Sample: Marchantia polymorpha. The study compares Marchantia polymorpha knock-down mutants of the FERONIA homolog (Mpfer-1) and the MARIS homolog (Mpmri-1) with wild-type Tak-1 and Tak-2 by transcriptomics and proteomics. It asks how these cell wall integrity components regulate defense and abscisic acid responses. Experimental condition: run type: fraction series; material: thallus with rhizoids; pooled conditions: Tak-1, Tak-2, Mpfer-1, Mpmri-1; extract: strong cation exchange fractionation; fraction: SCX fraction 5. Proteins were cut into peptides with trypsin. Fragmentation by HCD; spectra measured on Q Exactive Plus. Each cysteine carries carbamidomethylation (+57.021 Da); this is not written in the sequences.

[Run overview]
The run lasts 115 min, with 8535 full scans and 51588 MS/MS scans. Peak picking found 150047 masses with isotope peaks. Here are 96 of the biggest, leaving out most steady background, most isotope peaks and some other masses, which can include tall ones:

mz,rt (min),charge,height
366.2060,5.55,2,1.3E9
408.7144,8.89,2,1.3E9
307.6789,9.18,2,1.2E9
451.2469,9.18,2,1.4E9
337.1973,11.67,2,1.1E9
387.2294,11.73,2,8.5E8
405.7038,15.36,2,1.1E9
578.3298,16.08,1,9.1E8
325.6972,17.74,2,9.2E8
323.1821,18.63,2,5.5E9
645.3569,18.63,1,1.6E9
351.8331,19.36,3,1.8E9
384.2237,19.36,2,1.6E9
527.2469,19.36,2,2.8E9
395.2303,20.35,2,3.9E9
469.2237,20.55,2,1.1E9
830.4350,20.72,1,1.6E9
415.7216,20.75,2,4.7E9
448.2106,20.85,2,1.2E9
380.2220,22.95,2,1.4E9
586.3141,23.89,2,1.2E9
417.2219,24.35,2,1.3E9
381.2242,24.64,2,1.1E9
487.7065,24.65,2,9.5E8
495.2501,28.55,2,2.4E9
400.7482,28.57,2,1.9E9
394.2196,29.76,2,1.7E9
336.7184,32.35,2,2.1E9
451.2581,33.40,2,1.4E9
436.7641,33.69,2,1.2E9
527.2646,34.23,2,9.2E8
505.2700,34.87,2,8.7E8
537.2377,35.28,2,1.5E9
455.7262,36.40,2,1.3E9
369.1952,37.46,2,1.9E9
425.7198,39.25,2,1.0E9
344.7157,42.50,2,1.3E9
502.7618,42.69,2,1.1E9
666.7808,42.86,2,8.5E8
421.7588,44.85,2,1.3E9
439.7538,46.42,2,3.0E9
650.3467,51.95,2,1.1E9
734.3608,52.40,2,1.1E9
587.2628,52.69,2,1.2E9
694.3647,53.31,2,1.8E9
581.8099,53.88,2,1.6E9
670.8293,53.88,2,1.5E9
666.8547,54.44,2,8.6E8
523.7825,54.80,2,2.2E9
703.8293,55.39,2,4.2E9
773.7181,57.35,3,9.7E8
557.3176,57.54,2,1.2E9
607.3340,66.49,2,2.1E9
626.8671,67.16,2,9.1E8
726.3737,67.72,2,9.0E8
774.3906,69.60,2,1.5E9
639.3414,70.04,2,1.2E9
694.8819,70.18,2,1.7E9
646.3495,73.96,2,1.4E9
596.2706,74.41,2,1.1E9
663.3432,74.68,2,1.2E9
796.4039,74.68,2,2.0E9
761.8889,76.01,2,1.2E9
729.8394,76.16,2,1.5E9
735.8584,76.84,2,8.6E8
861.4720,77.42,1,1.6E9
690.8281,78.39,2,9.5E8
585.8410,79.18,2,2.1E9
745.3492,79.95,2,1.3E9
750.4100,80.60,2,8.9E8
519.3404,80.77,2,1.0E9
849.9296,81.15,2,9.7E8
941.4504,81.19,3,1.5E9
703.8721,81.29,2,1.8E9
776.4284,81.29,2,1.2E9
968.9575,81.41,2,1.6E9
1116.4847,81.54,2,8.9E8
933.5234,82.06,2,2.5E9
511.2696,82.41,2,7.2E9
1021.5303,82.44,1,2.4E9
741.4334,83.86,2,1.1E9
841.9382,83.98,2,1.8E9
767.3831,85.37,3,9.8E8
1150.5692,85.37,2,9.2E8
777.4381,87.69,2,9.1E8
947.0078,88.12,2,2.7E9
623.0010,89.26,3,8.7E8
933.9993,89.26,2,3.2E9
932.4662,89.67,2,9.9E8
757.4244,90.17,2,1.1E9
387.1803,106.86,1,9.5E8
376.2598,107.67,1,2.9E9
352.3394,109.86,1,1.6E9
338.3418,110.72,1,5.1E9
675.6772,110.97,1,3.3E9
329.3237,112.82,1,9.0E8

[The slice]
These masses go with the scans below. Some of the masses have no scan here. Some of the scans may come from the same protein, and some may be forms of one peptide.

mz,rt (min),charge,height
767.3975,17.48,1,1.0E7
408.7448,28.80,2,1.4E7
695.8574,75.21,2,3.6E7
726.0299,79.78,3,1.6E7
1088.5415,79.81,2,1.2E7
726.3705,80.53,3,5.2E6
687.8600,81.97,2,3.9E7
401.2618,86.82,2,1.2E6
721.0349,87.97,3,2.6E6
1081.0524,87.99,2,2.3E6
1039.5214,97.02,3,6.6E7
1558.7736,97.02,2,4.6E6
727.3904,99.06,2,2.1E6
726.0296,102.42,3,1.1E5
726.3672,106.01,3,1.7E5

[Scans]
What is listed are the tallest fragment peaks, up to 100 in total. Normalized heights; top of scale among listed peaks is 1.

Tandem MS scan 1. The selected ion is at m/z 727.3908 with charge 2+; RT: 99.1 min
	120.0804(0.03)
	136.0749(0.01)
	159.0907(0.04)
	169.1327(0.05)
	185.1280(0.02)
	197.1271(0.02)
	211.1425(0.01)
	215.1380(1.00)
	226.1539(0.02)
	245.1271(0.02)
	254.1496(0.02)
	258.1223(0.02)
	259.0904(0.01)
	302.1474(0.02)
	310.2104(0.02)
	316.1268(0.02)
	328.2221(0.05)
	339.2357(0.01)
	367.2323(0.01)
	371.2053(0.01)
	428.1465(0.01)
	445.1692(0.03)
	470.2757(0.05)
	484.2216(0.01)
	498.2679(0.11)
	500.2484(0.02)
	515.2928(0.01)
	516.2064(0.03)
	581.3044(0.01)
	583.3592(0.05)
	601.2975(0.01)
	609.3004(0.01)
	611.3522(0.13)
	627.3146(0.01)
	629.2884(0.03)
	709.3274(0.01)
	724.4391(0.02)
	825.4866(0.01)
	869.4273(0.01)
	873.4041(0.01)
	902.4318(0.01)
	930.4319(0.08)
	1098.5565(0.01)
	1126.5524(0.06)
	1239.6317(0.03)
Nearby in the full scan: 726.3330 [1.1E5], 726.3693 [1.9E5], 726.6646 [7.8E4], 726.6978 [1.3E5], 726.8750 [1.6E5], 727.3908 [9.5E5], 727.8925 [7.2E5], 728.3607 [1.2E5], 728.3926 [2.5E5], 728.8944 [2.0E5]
Top candidate: IAWEEPFGPVLPV
Estimated probability: 0.99
From: NADP-dependent glyceraldehyde-3-phosphate dehydrogenase (AXG93_3128s1080, A0A176WFT8)
Explained peaks:
y2 215.1380
int PFGPVL 611.3522
int PFGPV 498.2679
b8 930.4319
b10 1126.5524
y3 328.2221
imm(W) 159.0907
int WEE 445.1692
b5 629.2884
imm(F) 120.0804
int AWEE 516.2064
b11 1239.6317
int PFG 302.1474
int WE 316.1268
y2-H2O 197.1271
b4 500.2484
int AW 258.1223
int GPV 254.1496
y3-H2O 310.2104
int PF 245.1271
b2 185.1280
int LP 211.1425
int GPVL 367.2323
int EE 259.0904
y8 825.4866
b3 371.2053
b7 873.4041
a5 601.2975
a10 1098.5565
a8 902.4318

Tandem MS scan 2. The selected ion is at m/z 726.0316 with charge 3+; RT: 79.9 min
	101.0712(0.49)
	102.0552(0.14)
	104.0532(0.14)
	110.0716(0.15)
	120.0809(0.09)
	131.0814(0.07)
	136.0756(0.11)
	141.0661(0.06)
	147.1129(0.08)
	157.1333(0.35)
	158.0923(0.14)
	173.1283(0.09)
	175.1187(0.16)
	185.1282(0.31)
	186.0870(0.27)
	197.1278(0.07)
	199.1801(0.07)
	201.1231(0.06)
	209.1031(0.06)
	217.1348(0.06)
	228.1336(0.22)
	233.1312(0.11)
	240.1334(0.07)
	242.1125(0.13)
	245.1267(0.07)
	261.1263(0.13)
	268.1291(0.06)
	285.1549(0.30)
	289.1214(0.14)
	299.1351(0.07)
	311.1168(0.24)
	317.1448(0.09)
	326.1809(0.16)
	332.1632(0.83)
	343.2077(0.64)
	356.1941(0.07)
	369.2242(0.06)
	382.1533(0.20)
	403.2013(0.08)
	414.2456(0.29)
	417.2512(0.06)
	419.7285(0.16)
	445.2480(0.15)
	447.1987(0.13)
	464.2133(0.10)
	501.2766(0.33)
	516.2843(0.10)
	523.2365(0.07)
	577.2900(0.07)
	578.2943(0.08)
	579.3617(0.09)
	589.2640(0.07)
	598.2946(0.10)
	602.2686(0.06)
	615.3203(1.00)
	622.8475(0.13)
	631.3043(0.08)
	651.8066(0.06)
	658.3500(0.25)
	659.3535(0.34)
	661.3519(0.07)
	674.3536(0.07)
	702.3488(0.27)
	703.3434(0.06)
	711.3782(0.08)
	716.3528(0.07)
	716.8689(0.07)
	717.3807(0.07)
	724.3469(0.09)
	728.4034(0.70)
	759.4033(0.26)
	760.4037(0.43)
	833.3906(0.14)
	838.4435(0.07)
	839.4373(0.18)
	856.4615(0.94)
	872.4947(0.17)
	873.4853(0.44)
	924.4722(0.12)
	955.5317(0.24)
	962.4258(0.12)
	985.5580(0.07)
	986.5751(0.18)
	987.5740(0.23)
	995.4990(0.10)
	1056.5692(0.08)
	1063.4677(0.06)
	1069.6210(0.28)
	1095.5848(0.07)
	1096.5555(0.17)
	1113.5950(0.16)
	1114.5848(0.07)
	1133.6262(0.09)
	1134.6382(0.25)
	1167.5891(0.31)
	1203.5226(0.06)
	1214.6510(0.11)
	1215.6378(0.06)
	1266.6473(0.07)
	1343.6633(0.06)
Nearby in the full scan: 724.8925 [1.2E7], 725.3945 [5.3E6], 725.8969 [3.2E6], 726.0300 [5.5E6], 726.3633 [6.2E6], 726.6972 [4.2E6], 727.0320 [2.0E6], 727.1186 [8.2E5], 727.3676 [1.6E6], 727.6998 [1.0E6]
Top candidate: AIM[Oxidation]IADAMETGTVQINSAPAR
Estimated probability: 0.99
From: NADP-dependent glyceraldehyde-3-phosphate dehydrogenase (AXG93_3128s1080, A0A176WFT8)
Explained peaks:
y6 615.3203
y8 856.4615
b3 332.1632
y7 728.4034
y3 343.2077
imm(Q) 101.0712
a2 157.1333
y5 501.2766
b2 185.1282
y4 414.2456
b7 702.3488
y9 955.5317
int VQ 228.1336
y8-NH3 839.4373
y11 1113.5950
y1 175.1187
y8-H2O++ 419.7285
y3-NH3 326.1809
b4 445.2480
b8 833.3906
imm(M) 104.0532
y1-NH3 158.0923
imm(E) 102.0552
int IM[Oxidation] 261.1263
b9 962.4258
int IM[Oxidation]-CO 233.1312
y12 1214.6510
b5 516.2843
y6-NH3 598.2946
int TV-CO 173.1283
y10 1056.5692
b6 631.3043
y7-NH3 711.3782
y11-H2O 1095.5848
a7 674.3536
int APA 240.1334
y8-H2O 838.4435
y7-NH3++ 356.1941
b10 1063.4677
a4 417.2512
int TV 201.1231
Another precursor seems to contribute: TSQFLLTPIDASR [z=2] - b3 317.1448, b4 464.2133, y6 658.3500, y7 759.4033

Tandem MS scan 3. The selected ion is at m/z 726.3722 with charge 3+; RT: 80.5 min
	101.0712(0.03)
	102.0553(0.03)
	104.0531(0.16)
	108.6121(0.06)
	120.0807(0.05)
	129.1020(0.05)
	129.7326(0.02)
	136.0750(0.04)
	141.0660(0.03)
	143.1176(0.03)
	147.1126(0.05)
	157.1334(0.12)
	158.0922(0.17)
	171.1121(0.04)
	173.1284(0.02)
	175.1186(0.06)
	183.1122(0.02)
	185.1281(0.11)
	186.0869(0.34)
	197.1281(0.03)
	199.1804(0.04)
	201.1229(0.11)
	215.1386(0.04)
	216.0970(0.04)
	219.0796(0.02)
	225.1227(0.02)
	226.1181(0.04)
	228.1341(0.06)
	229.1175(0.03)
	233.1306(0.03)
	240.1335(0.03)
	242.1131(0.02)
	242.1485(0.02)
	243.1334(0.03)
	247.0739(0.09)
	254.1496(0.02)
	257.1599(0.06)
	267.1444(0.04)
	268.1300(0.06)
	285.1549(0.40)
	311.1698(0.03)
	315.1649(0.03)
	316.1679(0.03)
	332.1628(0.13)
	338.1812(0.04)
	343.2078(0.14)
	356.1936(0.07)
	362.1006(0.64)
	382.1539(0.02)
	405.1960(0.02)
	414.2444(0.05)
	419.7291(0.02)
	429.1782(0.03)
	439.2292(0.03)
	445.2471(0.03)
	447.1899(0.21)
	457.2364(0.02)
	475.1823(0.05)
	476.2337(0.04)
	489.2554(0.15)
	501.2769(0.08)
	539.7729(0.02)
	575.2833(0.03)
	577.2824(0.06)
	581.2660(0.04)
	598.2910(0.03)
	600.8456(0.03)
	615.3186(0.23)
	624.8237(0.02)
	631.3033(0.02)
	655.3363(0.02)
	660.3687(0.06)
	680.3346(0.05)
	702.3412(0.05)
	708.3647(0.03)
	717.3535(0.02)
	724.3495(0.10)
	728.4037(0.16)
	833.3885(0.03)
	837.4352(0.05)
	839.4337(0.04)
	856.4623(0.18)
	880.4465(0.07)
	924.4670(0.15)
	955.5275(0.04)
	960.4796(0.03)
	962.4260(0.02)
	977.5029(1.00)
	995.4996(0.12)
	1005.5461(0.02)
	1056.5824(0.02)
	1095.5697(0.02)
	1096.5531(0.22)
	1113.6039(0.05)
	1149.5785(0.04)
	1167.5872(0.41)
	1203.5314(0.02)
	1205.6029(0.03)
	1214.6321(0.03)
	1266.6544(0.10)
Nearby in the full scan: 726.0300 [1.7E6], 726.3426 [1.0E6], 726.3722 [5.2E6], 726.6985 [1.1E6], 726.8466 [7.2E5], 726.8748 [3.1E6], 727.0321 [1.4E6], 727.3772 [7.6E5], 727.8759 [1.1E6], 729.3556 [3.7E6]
Top candidate: AIM[Oxidation]IADAMETGTVQINSAPAR at M+1
Estimated probability: 0.90
From: NADP-dependent glyceraldehyde-3-phosphate dehydrogenase (AXG93_3128s1080, A0A176WFT8)
Explained peaks:
y6 615.3186
int M[Oxidation]IAD 447.1899
y8 856.4623
y1-NH3 158.0922
y7 728.4037
imm(M) 104.0531
y3 343.2078
b3 332.1628
a2 157.1334
b2 185.1281
y5 501.2769
y7-NH3++ 356.1936
y1 175.1186
b7 702.3412
y4 414.2444
y11 1113.6039
y8-NH3 839.4337
y9 955.5275
y6-NH3 598.2910
imm(Q) 101.0712
b4 445.2471
int APA 240.1335
imm(E) 102.0553
b8 833.3885
int INS 315.1649
b9 962.4260
b12-H2O 1203.5314
y10 1056.5824
y8-H2O++ 419.7291

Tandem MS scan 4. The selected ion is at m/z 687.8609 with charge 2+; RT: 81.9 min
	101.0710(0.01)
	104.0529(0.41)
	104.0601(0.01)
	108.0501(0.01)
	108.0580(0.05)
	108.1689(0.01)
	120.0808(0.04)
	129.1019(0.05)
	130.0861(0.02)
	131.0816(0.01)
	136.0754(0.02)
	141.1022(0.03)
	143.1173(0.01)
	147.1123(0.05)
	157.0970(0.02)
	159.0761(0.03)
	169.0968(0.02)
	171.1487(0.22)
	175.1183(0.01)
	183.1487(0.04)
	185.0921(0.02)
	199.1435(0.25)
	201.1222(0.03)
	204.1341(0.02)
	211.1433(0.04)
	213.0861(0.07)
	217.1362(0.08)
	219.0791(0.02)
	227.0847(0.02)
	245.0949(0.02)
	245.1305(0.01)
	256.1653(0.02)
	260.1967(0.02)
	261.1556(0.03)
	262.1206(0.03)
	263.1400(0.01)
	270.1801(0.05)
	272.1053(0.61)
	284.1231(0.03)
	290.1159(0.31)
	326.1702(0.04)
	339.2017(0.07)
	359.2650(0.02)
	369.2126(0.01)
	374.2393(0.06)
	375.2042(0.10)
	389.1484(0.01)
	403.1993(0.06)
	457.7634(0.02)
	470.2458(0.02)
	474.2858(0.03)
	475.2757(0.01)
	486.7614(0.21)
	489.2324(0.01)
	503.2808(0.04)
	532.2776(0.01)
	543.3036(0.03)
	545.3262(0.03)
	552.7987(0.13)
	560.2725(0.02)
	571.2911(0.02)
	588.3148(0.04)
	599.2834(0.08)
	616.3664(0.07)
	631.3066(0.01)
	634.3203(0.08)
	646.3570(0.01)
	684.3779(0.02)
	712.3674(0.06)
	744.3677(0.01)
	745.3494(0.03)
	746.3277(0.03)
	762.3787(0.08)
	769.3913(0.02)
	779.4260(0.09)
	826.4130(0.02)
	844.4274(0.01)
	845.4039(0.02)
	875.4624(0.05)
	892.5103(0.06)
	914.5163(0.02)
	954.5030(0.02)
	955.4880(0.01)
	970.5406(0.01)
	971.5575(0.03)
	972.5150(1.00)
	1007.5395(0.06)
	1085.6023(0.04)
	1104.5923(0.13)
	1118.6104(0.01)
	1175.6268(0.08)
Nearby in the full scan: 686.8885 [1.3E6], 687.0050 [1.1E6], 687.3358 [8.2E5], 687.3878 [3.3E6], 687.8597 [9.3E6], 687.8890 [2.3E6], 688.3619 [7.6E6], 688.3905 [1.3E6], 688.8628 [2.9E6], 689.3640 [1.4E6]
Top candidate: ASMIPLQMELGGK
Estimated probability: 0.99
From: NADP-dependent glyceraldehyde-3-phosphate dehydrogenase (AXG93_3128s1080, A0A176WFT8)
Explained peaks:
y9 972.5150
b3-H2O 272.1053
imm(M) 104.0529
b3 290.1159
y9++ 486.7614
a4 375.2042
y7 762.3787
int MI-CO 217.1362
y6 634.3203
int PLQME 599.2834
int PLQ 339.2017
int PLQMEL 712.3674
y4 374.2393
b4 403.1993
y8 875.4624
y1-H2O 129.1019
y1 147.1123
y10 1085.6023
int IP 211.1433
y5 503.2808
int IP-CO 183.1487
y10++ 543.3036
a3 262.1206
y7-NH3 745.3494
b2 159.0761
y3 261.1556
y1-NH3 130.0861
y9-H2O 954.5030
int SM 219.0791
y2 204.1341
a2 131.0816
y7-H2O 744.3677
y9-NH3 955.4880
int QME 389.1484
imm(Q) 101.0710
int MI 245.1305

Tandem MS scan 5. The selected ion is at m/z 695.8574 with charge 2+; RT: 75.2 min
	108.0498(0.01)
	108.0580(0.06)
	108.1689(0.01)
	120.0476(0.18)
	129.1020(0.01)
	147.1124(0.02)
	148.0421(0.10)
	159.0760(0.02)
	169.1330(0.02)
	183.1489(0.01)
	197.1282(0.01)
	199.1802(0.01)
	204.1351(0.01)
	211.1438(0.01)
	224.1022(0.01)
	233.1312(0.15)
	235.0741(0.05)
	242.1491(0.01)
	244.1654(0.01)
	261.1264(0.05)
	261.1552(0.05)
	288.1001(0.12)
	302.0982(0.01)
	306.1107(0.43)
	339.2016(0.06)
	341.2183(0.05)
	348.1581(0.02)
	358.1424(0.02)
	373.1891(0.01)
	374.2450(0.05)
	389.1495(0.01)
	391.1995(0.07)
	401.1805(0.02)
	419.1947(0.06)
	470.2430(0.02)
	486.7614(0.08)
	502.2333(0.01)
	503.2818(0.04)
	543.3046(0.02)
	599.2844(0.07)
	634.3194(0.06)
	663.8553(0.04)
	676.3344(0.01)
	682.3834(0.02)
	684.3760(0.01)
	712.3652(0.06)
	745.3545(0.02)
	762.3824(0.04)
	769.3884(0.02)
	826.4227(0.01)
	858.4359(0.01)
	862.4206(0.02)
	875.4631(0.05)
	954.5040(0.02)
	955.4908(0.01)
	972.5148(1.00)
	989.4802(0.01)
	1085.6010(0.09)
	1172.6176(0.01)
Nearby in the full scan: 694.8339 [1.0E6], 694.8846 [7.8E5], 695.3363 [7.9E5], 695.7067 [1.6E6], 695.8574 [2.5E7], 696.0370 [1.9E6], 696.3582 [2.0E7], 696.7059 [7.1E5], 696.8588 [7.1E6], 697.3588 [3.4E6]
Against scan 4, this peptide measures about 15.99 Da heavier. Shared peaks include that scan's y5, y6, y7, y8, y9, y9++, y10 and y10++. Shifted by that mass: that scan's b3 to 306.1107, b4 to 419.1947.
Top candidate: ASM[Oxidation]IPLQMELGGK
Estimated probability: 0.99
From: NADP-dependent glyceraldehyde-3-phosphate dehydrogenase (AXG93_3128s1080, A0A176WFT8)
Explained peaks:
y9 972.5148
b3 306.1107
int M[Oxidation]I-CO 233.1312
b3-H2O 288.1001
y10 1085.6010
y9++ 486.7614
a4 391.1995
int PLQME 599.2844
b4 419.1947
y6 634.3194
int PLQ 339.2016
int PLQMEL 712.3652
y3 261.1552
int M[Oxidation]I 261.1264
y8 875.4631
int SM[Oxidation] 235.0741
y7 762.3824
y5 503.2818
parent-CH4SO++ 663.8553
y7-NH3 745.3545
y9-H2O 954.5040
b4-H2O 401.1805
y10++ 543.3046
b2 159.0760
int SM[Oxidation]I 348.1581
y1 147.1124
int PLQM 470.2430
y9-NH3 955.4908
int IP-CO 183.1489
int QME 389.1495
y1-H2O 129.1020
int LQM 373.1891
y2 204.1351
int IP 211.1438
int LQ 242.1491
int LQME 502.2333
y8-NH3 858.4359

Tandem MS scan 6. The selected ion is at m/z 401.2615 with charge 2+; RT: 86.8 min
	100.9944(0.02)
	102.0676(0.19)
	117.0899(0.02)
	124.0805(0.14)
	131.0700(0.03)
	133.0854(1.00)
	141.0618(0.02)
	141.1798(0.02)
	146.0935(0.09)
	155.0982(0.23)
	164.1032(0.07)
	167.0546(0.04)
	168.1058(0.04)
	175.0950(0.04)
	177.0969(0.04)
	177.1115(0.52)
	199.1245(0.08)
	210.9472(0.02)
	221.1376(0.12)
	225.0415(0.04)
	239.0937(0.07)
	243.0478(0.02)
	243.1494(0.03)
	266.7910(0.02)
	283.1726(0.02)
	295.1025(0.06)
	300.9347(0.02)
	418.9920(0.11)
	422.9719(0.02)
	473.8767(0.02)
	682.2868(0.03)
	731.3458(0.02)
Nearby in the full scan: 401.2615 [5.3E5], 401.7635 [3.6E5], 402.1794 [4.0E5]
Top candidate: no peptide assigned

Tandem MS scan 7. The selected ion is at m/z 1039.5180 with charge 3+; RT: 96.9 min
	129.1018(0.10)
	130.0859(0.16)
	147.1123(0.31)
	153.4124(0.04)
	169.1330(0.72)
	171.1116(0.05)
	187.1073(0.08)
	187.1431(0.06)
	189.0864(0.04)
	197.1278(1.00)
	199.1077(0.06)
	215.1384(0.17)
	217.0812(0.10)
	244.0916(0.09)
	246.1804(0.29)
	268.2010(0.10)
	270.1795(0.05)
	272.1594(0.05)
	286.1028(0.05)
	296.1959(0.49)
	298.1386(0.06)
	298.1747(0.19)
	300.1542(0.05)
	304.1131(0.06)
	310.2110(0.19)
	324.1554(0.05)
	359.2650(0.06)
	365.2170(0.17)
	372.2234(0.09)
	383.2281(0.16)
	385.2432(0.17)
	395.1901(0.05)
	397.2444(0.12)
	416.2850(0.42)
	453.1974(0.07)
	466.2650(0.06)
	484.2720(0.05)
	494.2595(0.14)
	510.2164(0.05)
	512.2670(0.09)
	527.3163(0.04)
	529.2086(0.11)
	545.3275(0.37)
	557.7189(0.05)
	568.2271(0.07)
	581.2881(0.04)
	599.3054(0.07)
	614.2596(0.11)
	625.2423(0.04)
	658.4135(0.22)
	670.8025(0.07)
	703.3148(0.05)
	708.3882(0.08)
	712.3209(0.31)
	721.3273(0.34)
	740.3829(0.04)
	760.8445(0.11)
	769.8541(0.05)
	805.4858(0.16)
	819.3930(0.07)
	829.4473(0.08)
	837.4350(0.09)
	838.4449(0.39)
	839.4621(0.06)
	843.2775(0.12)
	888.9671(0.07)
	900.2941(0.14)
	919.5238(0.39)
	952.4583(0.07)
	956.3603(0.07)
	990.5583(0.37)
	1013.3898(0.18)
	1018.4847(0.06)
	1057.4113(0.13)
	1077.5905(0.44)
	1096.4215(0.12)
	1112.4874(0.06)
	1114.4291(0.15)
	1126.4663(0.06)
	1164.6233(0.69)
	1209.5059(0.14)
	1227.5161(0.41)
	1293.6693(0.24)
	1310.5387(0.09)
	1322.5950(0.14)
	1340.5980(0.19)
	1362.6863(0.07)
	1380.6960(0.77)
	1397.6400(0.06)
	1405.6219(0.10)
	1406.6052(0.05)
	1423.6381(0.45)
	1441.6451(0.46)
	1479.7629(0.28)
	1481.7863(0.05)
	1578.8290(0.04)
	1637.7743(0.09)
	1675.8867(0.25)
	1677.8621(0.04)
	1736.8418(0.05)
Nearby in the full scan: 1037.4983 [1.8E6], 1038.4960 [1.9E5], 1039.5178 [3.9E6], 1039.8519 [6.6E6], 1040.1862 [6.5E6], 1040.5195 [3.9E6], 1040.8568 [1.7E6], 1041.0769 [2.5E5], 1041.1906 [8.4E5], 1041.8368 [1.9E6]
Top candidate: LTIGPPEEDCDITPVVSESSANFIEGLVK
Estimated probability: 0.99
From: NADP-dependent glyceraldehyde-3-phosphate dehydrogenase (AXG93_3128s1080, A0A176WFT8)
Explained peaks:
b2-H2O 197.1278
y13 1380.6960
y11 1164.6233
int PVV 296.1959
b13 1441.6451
b13-H2O 1423.6381
y10 1077.5905
y4 416.2850
b11 1227.5161
y16++ 838.4449
y8 919.5238
y9 990.5583
y5 545.3275
y1 147.1123
y2 246.1804
y14 1479.7629
y16 1675.8867
y12 1293.6693
y6 658.4135
b3-H2O 310.2110
b12 1340.5980
int TPV 298.1747
b2 215.1384
int IGPP 365.2170
b4 385.2432
y1-NH3 130.0859
int PVVS 383.2281
y7 805.4858
b12-H2O 1322.5950
b11-H2O 1209.5059
int TPVV 397.2444
int SE 217.0812
y1-H2O 129.1018
b8 837.4350
b15 1637.7743
int PVVSE 512.2670
int VS 187.1073
y16-H2O++ 829.4473
b7 708.3882
int PPEED 568.2271
y13-H2O 1362.6863
int PVVSES 599.3054
b9 952.4583
y17++ 888.9671
int PPEE 453.1974
int SES 304.1131
b10 1112.4874
a2 187.1431
y3 359.2650
int TP 199.1077
int IEG 300.1542
int PPE 324.1554
int TIG 272.1594
int IG 171.1116
int GLV 270.1795
int SES-H2O 286.1028
b16 1736.8418
y15 1578.8290
y5-H2O 527.3163
y14++ 740.3829
int SE-CO 189.0864

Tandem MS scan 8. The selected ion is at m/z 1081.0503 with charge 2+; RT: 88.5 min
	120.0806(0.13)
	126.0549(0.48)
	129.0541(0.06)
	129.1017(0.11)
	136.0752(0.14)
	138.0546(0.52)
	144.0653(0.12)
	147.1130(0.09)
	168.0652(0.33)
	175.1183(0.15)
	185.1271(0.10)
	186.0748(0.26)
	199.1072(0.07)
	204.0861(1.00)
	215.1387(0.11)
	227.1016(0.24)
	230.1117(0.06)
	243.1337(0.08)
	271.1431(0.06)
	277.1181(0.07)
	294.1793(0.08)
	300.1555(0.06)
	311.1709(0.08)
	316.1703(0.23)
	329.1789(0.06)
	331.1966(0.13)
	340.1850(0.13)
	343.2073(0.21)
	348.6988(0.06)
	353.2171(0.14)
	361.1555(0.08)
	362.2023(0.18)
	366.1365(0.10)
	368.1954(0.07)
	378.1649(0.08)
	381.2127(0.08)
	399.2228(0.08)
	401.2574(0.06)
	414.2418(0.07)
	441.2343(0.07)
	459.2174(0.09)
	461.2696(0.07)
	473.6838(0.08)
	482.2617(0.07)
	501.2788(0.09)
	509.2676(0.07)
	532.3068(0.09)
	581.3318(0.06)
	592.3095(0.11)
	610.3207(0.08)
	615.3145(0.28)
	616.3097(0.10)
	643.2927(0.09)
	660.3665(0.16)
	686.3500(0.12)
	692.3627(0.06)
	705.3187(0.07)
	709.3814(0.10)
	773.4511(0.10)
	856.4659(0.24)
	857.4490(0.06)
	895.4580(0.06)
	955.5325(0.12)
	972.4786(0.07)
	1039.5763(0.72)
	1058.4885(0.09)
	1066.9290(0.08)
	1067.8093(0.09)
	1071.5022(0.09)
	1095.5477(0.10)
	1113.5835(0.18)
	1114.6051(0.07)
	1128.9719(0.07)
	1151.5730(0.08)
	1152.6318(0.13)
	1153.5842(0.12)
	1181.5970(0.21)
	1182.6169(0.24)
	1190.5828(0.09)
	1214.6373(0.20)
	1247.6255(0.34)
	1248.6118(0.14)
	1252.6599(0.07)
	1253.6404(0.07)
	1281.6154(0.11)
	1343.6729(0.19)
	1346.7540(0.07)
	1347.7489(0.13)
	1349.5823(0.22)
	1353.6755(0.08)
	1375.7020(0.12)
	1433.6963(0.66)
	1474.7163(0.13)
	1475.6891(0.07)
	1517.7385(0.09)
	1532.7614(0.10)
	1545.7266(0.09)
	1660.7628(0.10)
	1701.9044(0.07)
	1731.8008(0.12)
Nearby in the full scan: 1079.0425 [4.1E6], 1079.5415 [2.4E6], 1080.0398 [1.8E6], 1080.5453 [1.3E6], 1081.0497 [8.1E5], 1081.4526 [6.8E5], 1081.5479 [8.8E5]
Top candidate: AIMIADAMETGTVQINSAPAR at M+1
Estimated probability: 0.99
From: NADP-dependent glyceraldehyde-3-phosphate dehydrogenase (AXG93_3128s1080, A0A176WFT8)
Explained peaks:
b6 615.3145
y8 856.4659
b3 316.1703
y3 343.2073
y12 1214.6373
y13 1343.6729
y11 1113.5835
y1 175.1183
y14 1474.7163
b7 686.3500
y9 955.5325
y17 1731.8008
b2 185.1271
y16 1660.7628
y5 501.2788
b15 1545.7266
y4 414.2418

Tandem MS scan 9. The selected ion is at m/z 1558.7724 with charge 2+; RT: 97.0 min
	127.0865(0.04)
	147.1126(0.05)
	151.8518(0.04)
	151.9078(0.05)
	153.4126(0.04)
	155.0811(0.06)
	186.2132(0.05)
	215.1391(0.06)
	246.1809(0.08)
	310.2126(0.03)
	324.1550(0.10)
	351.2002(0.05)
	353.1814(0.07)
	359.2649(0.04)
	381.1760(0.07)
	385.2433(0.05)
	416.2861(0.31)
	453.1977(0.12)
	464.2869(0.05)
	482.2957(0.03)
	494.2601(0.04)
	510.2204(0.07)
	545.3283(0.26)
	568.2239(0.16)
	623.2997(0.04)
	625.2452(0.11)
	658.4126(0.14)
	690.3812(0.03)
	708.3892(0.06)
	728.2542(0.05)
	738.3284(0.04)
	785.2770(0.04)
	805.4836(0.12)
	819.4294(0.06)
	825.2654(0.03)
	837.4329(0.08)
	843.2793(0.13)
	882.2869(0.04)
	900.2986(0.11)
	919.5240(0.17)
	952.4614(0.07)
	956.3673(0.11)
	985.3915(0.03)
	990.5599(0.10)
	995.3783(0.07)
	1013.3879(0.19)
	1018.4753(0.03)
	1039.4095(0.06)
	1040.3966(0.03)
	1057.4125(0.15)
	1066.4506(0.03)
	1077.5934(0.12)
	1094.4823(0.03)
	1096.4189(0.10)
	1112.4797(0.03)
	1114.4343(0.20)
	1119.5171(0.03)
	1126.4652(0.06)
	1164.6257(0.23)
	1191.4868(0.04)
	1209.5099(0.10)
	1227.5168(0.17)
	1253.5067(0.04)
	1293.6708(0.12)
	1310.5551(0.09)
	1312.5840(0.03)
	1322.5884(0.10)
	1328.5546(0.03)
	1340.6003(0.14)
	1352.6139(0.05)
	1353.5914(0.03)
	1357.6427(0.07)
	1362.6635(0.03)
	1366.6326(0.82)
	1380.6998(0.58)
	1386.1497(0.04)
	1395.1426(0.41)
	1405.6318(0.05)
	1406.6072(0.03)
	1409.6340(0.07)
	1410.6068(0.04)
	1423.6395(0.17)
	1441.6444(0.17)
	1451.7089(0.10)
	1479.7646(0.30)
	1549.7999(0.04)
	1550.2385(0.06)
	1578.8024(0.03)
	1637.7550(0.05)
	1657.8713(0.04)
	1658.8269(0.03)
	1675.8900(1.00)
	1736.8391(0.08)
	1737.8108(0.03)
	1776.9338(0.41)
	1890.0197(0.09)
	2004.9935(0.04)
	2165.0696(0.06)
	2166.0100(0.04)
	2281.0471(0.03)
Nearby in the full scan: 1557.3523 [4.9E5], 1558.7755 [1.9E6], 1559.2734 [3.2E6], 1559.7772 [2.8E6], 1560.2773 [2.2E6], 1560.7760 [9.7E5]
The same neutral mass as scan 7, in a different charge state and at about the same time. The peaks in common include that scan's y8, y9, y10, y11, y12, y13, y14 and y16.
Top candidate: LTIGPPEEDCDITPVVSESSANFIEGLVK
Estimated probability: 0.99
From: NADP-dependent glyceraldehyde-3-phosphate dehydrogenase (AXG93_3128s1080, A0A176WFT8)
Explained peaks:
y16 1675.8900
y13 1380.6998
y17 1776.9338
y4 416.2861
y14 1479.7646
y5 545.3283
y11 1164.6257
b13-H2O 1423.6395
b11 1227.5168
b13 1441.6444
y8 919.5240
int PPEED 568.2239
b12 1340.6003
y6 658.4126
int PPEE 453.1977
y7 805.4836
y10 1077.5934
y12 1293.6708
b11-H2O 1209.5099
int PPE 324.1550
y27++ 1451.7089
b12-H2O 1322.5884
y9 990.5599
y18 1890.0197
b8 837.4329
y2 246.1809
b16 1736.8391
int GPPE 381.1760
y25-H2O++ 1357.6427
b9 952.4614
b7 708.3892
b2 215.1391
y20 2165.0696
b8-H2O 819.4294
int GP 155.0811
y1 147.1126
b5-H2O 464.2869
int PPEEDC 728.2542
b4 385.2433
int GP-CO 127.0865
y26-H2O++ 1386.1497
y16-H2O 1657.8713
y3 359.2649
b7-H2O 690.3812
b10-H2O 1094.4823
b3-H2O 310.2126
b5 482.2957

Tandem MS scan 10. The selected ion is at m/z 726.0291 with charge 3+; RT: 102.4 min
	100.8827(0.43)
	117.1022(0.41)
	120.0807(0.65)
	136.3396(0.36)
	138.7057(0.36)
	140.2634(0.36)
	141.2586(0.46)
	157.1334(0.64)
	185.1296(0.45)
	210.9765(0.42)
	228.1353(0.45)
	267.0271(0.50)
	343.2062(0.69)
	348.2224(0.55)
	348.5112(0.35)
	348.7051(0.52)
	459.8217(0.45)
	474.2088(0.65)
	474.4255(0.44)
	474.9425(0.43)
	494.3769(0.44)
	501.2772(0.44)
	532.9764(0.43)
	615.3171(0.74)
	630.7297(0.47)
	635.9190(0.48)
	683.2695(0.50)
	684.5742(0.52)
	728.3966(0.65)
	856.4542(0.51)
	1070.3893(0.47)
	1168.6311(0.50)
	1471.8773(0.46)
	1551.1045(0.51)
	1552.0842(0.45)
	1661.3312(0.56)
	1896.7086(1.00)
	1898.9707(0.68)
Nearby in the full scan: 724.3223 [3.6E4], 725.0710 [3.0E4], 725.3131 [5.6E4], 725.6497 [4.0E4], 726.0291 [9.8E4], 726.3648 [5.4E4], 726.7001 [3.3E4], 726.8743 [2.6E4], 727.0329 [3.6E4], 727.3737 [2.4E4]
The same precursor as scan 2, but 22 min later. A modification may sit on another residue here, which would move the fragments between the two sites. The peaks in common include scan 2's b2, y3, y5, y7 and y8.
Top candidate: AIMIADAM[Oxidation]ETGTVQINSAPAR
Estimated probability: 0.55
Also possible: AIM[Oxidation]IADAMETGTVQINSAPAR [0.30]
From: NADP-dependent glyceraldehyde-3-phosphate dehydrogenase (AXG93_3128s1080, A0A176WFT8)
Explained peaks for the leading candidate:
b6 615.3171
y3 343.2062
y7 728.3966
a2 157.1334
y8 856.4542
b2 185.1296
y5 501.2772

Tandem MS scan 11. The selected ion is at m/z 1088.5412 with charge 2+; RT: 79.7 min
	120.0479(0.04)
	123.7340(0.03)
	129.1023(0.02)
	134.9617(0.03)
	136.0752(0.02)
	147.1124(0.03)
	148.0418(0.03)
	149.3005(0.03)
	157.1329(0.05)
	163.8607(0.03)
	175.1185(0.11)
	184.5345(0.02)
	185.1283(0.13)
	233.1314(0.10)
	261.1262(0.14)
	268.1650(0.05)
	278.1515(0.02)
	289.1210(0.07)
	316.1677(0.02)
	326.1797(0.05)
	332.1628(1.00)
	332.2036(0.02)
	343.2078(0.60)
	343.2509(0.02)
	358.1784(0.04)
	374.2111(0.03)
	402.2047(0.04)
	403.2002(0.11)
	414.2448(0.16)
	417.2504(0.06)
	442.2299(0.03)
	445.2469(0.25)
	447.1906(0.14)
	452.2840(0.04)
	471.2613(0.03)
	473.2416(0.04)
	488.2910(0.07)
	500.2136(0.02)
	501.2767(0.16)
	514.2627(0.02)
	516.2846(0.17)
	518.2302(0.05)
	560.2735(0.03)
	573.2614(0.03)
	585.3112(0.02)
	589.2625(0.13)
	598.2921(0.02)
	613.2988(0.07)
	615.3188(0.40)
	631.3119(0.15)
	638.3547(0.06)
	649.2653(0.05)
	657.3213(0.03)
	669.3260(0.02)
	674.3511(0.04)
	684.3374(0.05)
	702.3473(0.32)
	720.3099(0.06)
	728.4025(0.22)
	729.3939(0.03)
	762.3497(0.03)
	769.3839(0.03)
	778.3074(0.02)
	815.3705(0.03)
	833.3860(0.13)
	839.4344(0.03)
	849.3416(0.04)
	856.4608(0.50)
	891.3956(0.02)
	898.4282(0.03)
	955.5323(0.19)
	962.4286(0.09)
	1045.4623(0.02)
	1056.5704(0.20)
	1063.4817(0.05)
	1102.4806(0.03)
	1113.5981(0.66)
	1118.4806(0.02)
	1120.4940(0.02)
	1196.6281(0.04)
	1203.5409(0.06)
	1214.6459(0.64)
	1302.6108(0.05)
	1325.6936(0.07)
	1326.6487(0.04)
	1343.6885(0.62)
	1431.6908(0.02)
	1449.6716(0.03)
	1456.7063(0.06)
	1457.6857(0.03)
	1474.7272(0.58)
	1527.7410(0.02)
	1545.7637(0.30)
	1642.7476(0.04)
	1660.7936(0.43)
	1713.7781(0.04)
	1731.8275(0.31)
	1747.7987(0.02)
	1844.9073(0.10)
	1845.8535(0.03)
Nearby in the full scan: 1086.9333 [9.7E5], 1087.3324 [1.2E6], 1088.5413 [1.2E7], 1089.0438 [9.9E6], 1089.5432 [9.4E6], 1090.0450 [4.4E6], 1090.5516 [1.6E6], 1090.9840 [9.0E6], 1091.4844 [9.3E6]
Same neutral mass as scan 2, in a different charge state and at about the same time. The peaks in common include scan 2's y5, y6, y7, y8, y9, y10, y11 and y12.
Top candidate: AIM[Oxidation]IADAMETGTVQINSAPAR
Estimated probability: 0.99
From: NADP-dependent glyceraldehyde-3-phosphate dehydrogenase (AXG93_3128s1080, A0A176WFT8)
Explained peaks:
b3 332.1628
y11 1113.5981
y12 1214.6459
y13 1343.6885
y3 343.2078
y14 1474.7272
y8 856.4608
y16 1660.7936
y6 615.3188
b7 702.3473
y17 1731.8275
y15 1545.7637
b4 445.2469
y7 728.4025
y10 1056.5704
y9 955.5323
b5 516.2846
y5 501.2767
y4 414.2448
b6 631.3119
int IM[Oxidation] 261.1262
int M[Oxidation]IAD 447.1906
b8 833.3860
b2 185.1283
y1 175.1185
y18 1844.9073
int IM[Oxidation]-CO 233.1314
b9 962.4286
b6-H2O 613.2988
a5 488.2910
a4 417.2504
y14-H2O 1456.7063
b12-H2O 1203.5409
b10 1063.4817
b3-CH4SO 268.1650
b7-H2O 684.3374
b13-H2O 1302.6108
a2 157.1329
y3-NH3 326.1797
a7 674.3511
b5-CH4SO 452.2840
y12-H2O 1196.6281
b8-H2O 815.3705
b8-CH4SO 769.3839
int IM[Oxidation]I 374.2111
b11-H2O 1102.4806
y8-NH3 839.4344
b9-CH4SO 898.4282
y15-H2O 1527.7410
b11 1120.4940
b10-H2O 1045.4623
y6-NH3 598.2921

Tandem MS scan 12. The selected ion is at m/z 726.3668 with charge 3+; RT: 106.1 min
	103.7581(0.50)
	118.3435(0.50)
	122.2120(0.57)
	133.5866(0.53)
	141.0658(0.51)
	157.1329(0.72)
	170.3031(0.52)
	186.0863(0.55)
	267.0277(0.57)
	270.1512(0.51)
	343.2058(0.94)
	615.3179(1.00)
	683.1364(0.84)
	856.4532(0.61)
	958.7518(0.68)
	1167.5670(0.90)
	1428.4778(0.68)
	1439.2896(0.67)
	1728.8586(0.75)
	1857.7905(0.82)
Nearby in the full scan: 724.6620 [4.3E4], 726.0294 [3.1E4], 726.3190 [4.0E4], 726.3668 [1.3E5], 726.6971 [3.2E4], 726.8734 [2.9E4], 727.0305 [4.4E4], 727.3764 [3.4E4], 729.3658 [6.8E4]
Top candidate: AIM[Oxidation]IADAMETGTVQINSAPAR at M+1
Estimated probability: 0.30
Also possible: AIMIADAM[Oxidation]ETGTVQINSAPAR at M+1 [0.25]; another sequence or form [0.45]
From: NADP-dependent glyceraldehyde-3-phosphate dehydrogenase (AXG93_3128s1080, A0A176WFT8), if the peptide is right
Explained peaks for the leading candidate:
y6 615.3179
y3 343.2058
a2 157.1329
y8 856.4532

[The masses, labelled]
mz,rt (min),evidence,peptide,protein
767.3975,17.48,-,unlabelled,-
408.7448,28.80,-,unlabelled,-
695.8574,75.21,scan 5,ASM[Oxidation]IPLQMELGGK,NADP-dependent glyceraldehyde-3-phosphate dehydrogenase (A0A176WFT8)
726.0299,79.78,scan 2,AIM[Oxidation]IADAMETGTVQINSAPAR,NADP-dependent glyceraldehyde-3-phosphate dehydrogenase (A0A176WFT8)
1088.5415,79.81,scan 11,AIM[Oxidation]IADAMETGTVQINSAPAR,NADP-dependent glyceraldehyde-3-phosphate dehydrogenase (A0A176WFT8)
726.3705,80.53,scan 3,AIM[Oxidation]IADAMETGTVQINSAPAR at M+1,NADP-dependent glyceraldehyde-3-phosphate dehydrogenase (A0A176WFT8)
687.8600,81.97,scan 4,ASMIPLQMELGGK,NADP-dependent glyceraldehyde-3-phosphate dehydrogenase (A0A176WFT8)
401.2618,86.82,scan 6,unlabelled,-
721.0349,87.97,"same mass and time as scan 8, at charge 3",AIMIADAMETGTVQINSAPAR at M+1,NADP-dependent glyceraldehyde-3-phosphate dehydrogenase (A0A176WFT8)
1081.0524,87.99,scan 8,AIMIADAMETGTVQINSAPAR at M+1,NADP-dependent glyceraldehyde-3-phosphate dehydrogenase (A0A176WFT8)
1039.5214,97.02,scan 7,LTIGPPEEDCDITPVVSESSANFIEGLVK,NADP-dependent glyceraldehyde-3-phosphate dehydrogenase (A0A176WFT8)
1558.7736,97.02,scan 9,LTIGPPEEDCDITPVVSESSANFIEGLVK,NADP-dependent glyceraldehyde-3-phosphate dehydrogenase (A0A176WFT8)
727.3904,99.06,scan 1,IAWEEPFGPVLPV,NADP-dependent glyceraldehyde-3-phosphate dehydrogenase (A0A176WFT8)
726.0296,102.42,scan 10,AIMIADAM[Oxidation]ETGTVQINSAPAR (site uncertain),NADP-dependent glyceraldehyde-3-phosphate dehydrogenase (A0A176WFT8)
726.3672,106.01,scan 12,AIM[Oxidation]IADAMETGTVQINSAPAR at M+1 (only a guess),"NADP-dependent glyceraldehyde-3-phosphate dehydrogenase (A0A176WFT8), if the peptide is right"

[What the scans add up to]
- Scans 1, 2, 3, 4, 5, 7, 8, 9, 10 and 11: 4 peptides of NADP-dependent glyceraldehyde-3-phosphate dehydrogenase (AXG93_3128s1080, A0A176WFT8). These scans cover residues 256-268, 325-353, 387-399 and 431-451 of its 661 residues. Scan 12 may belong here too.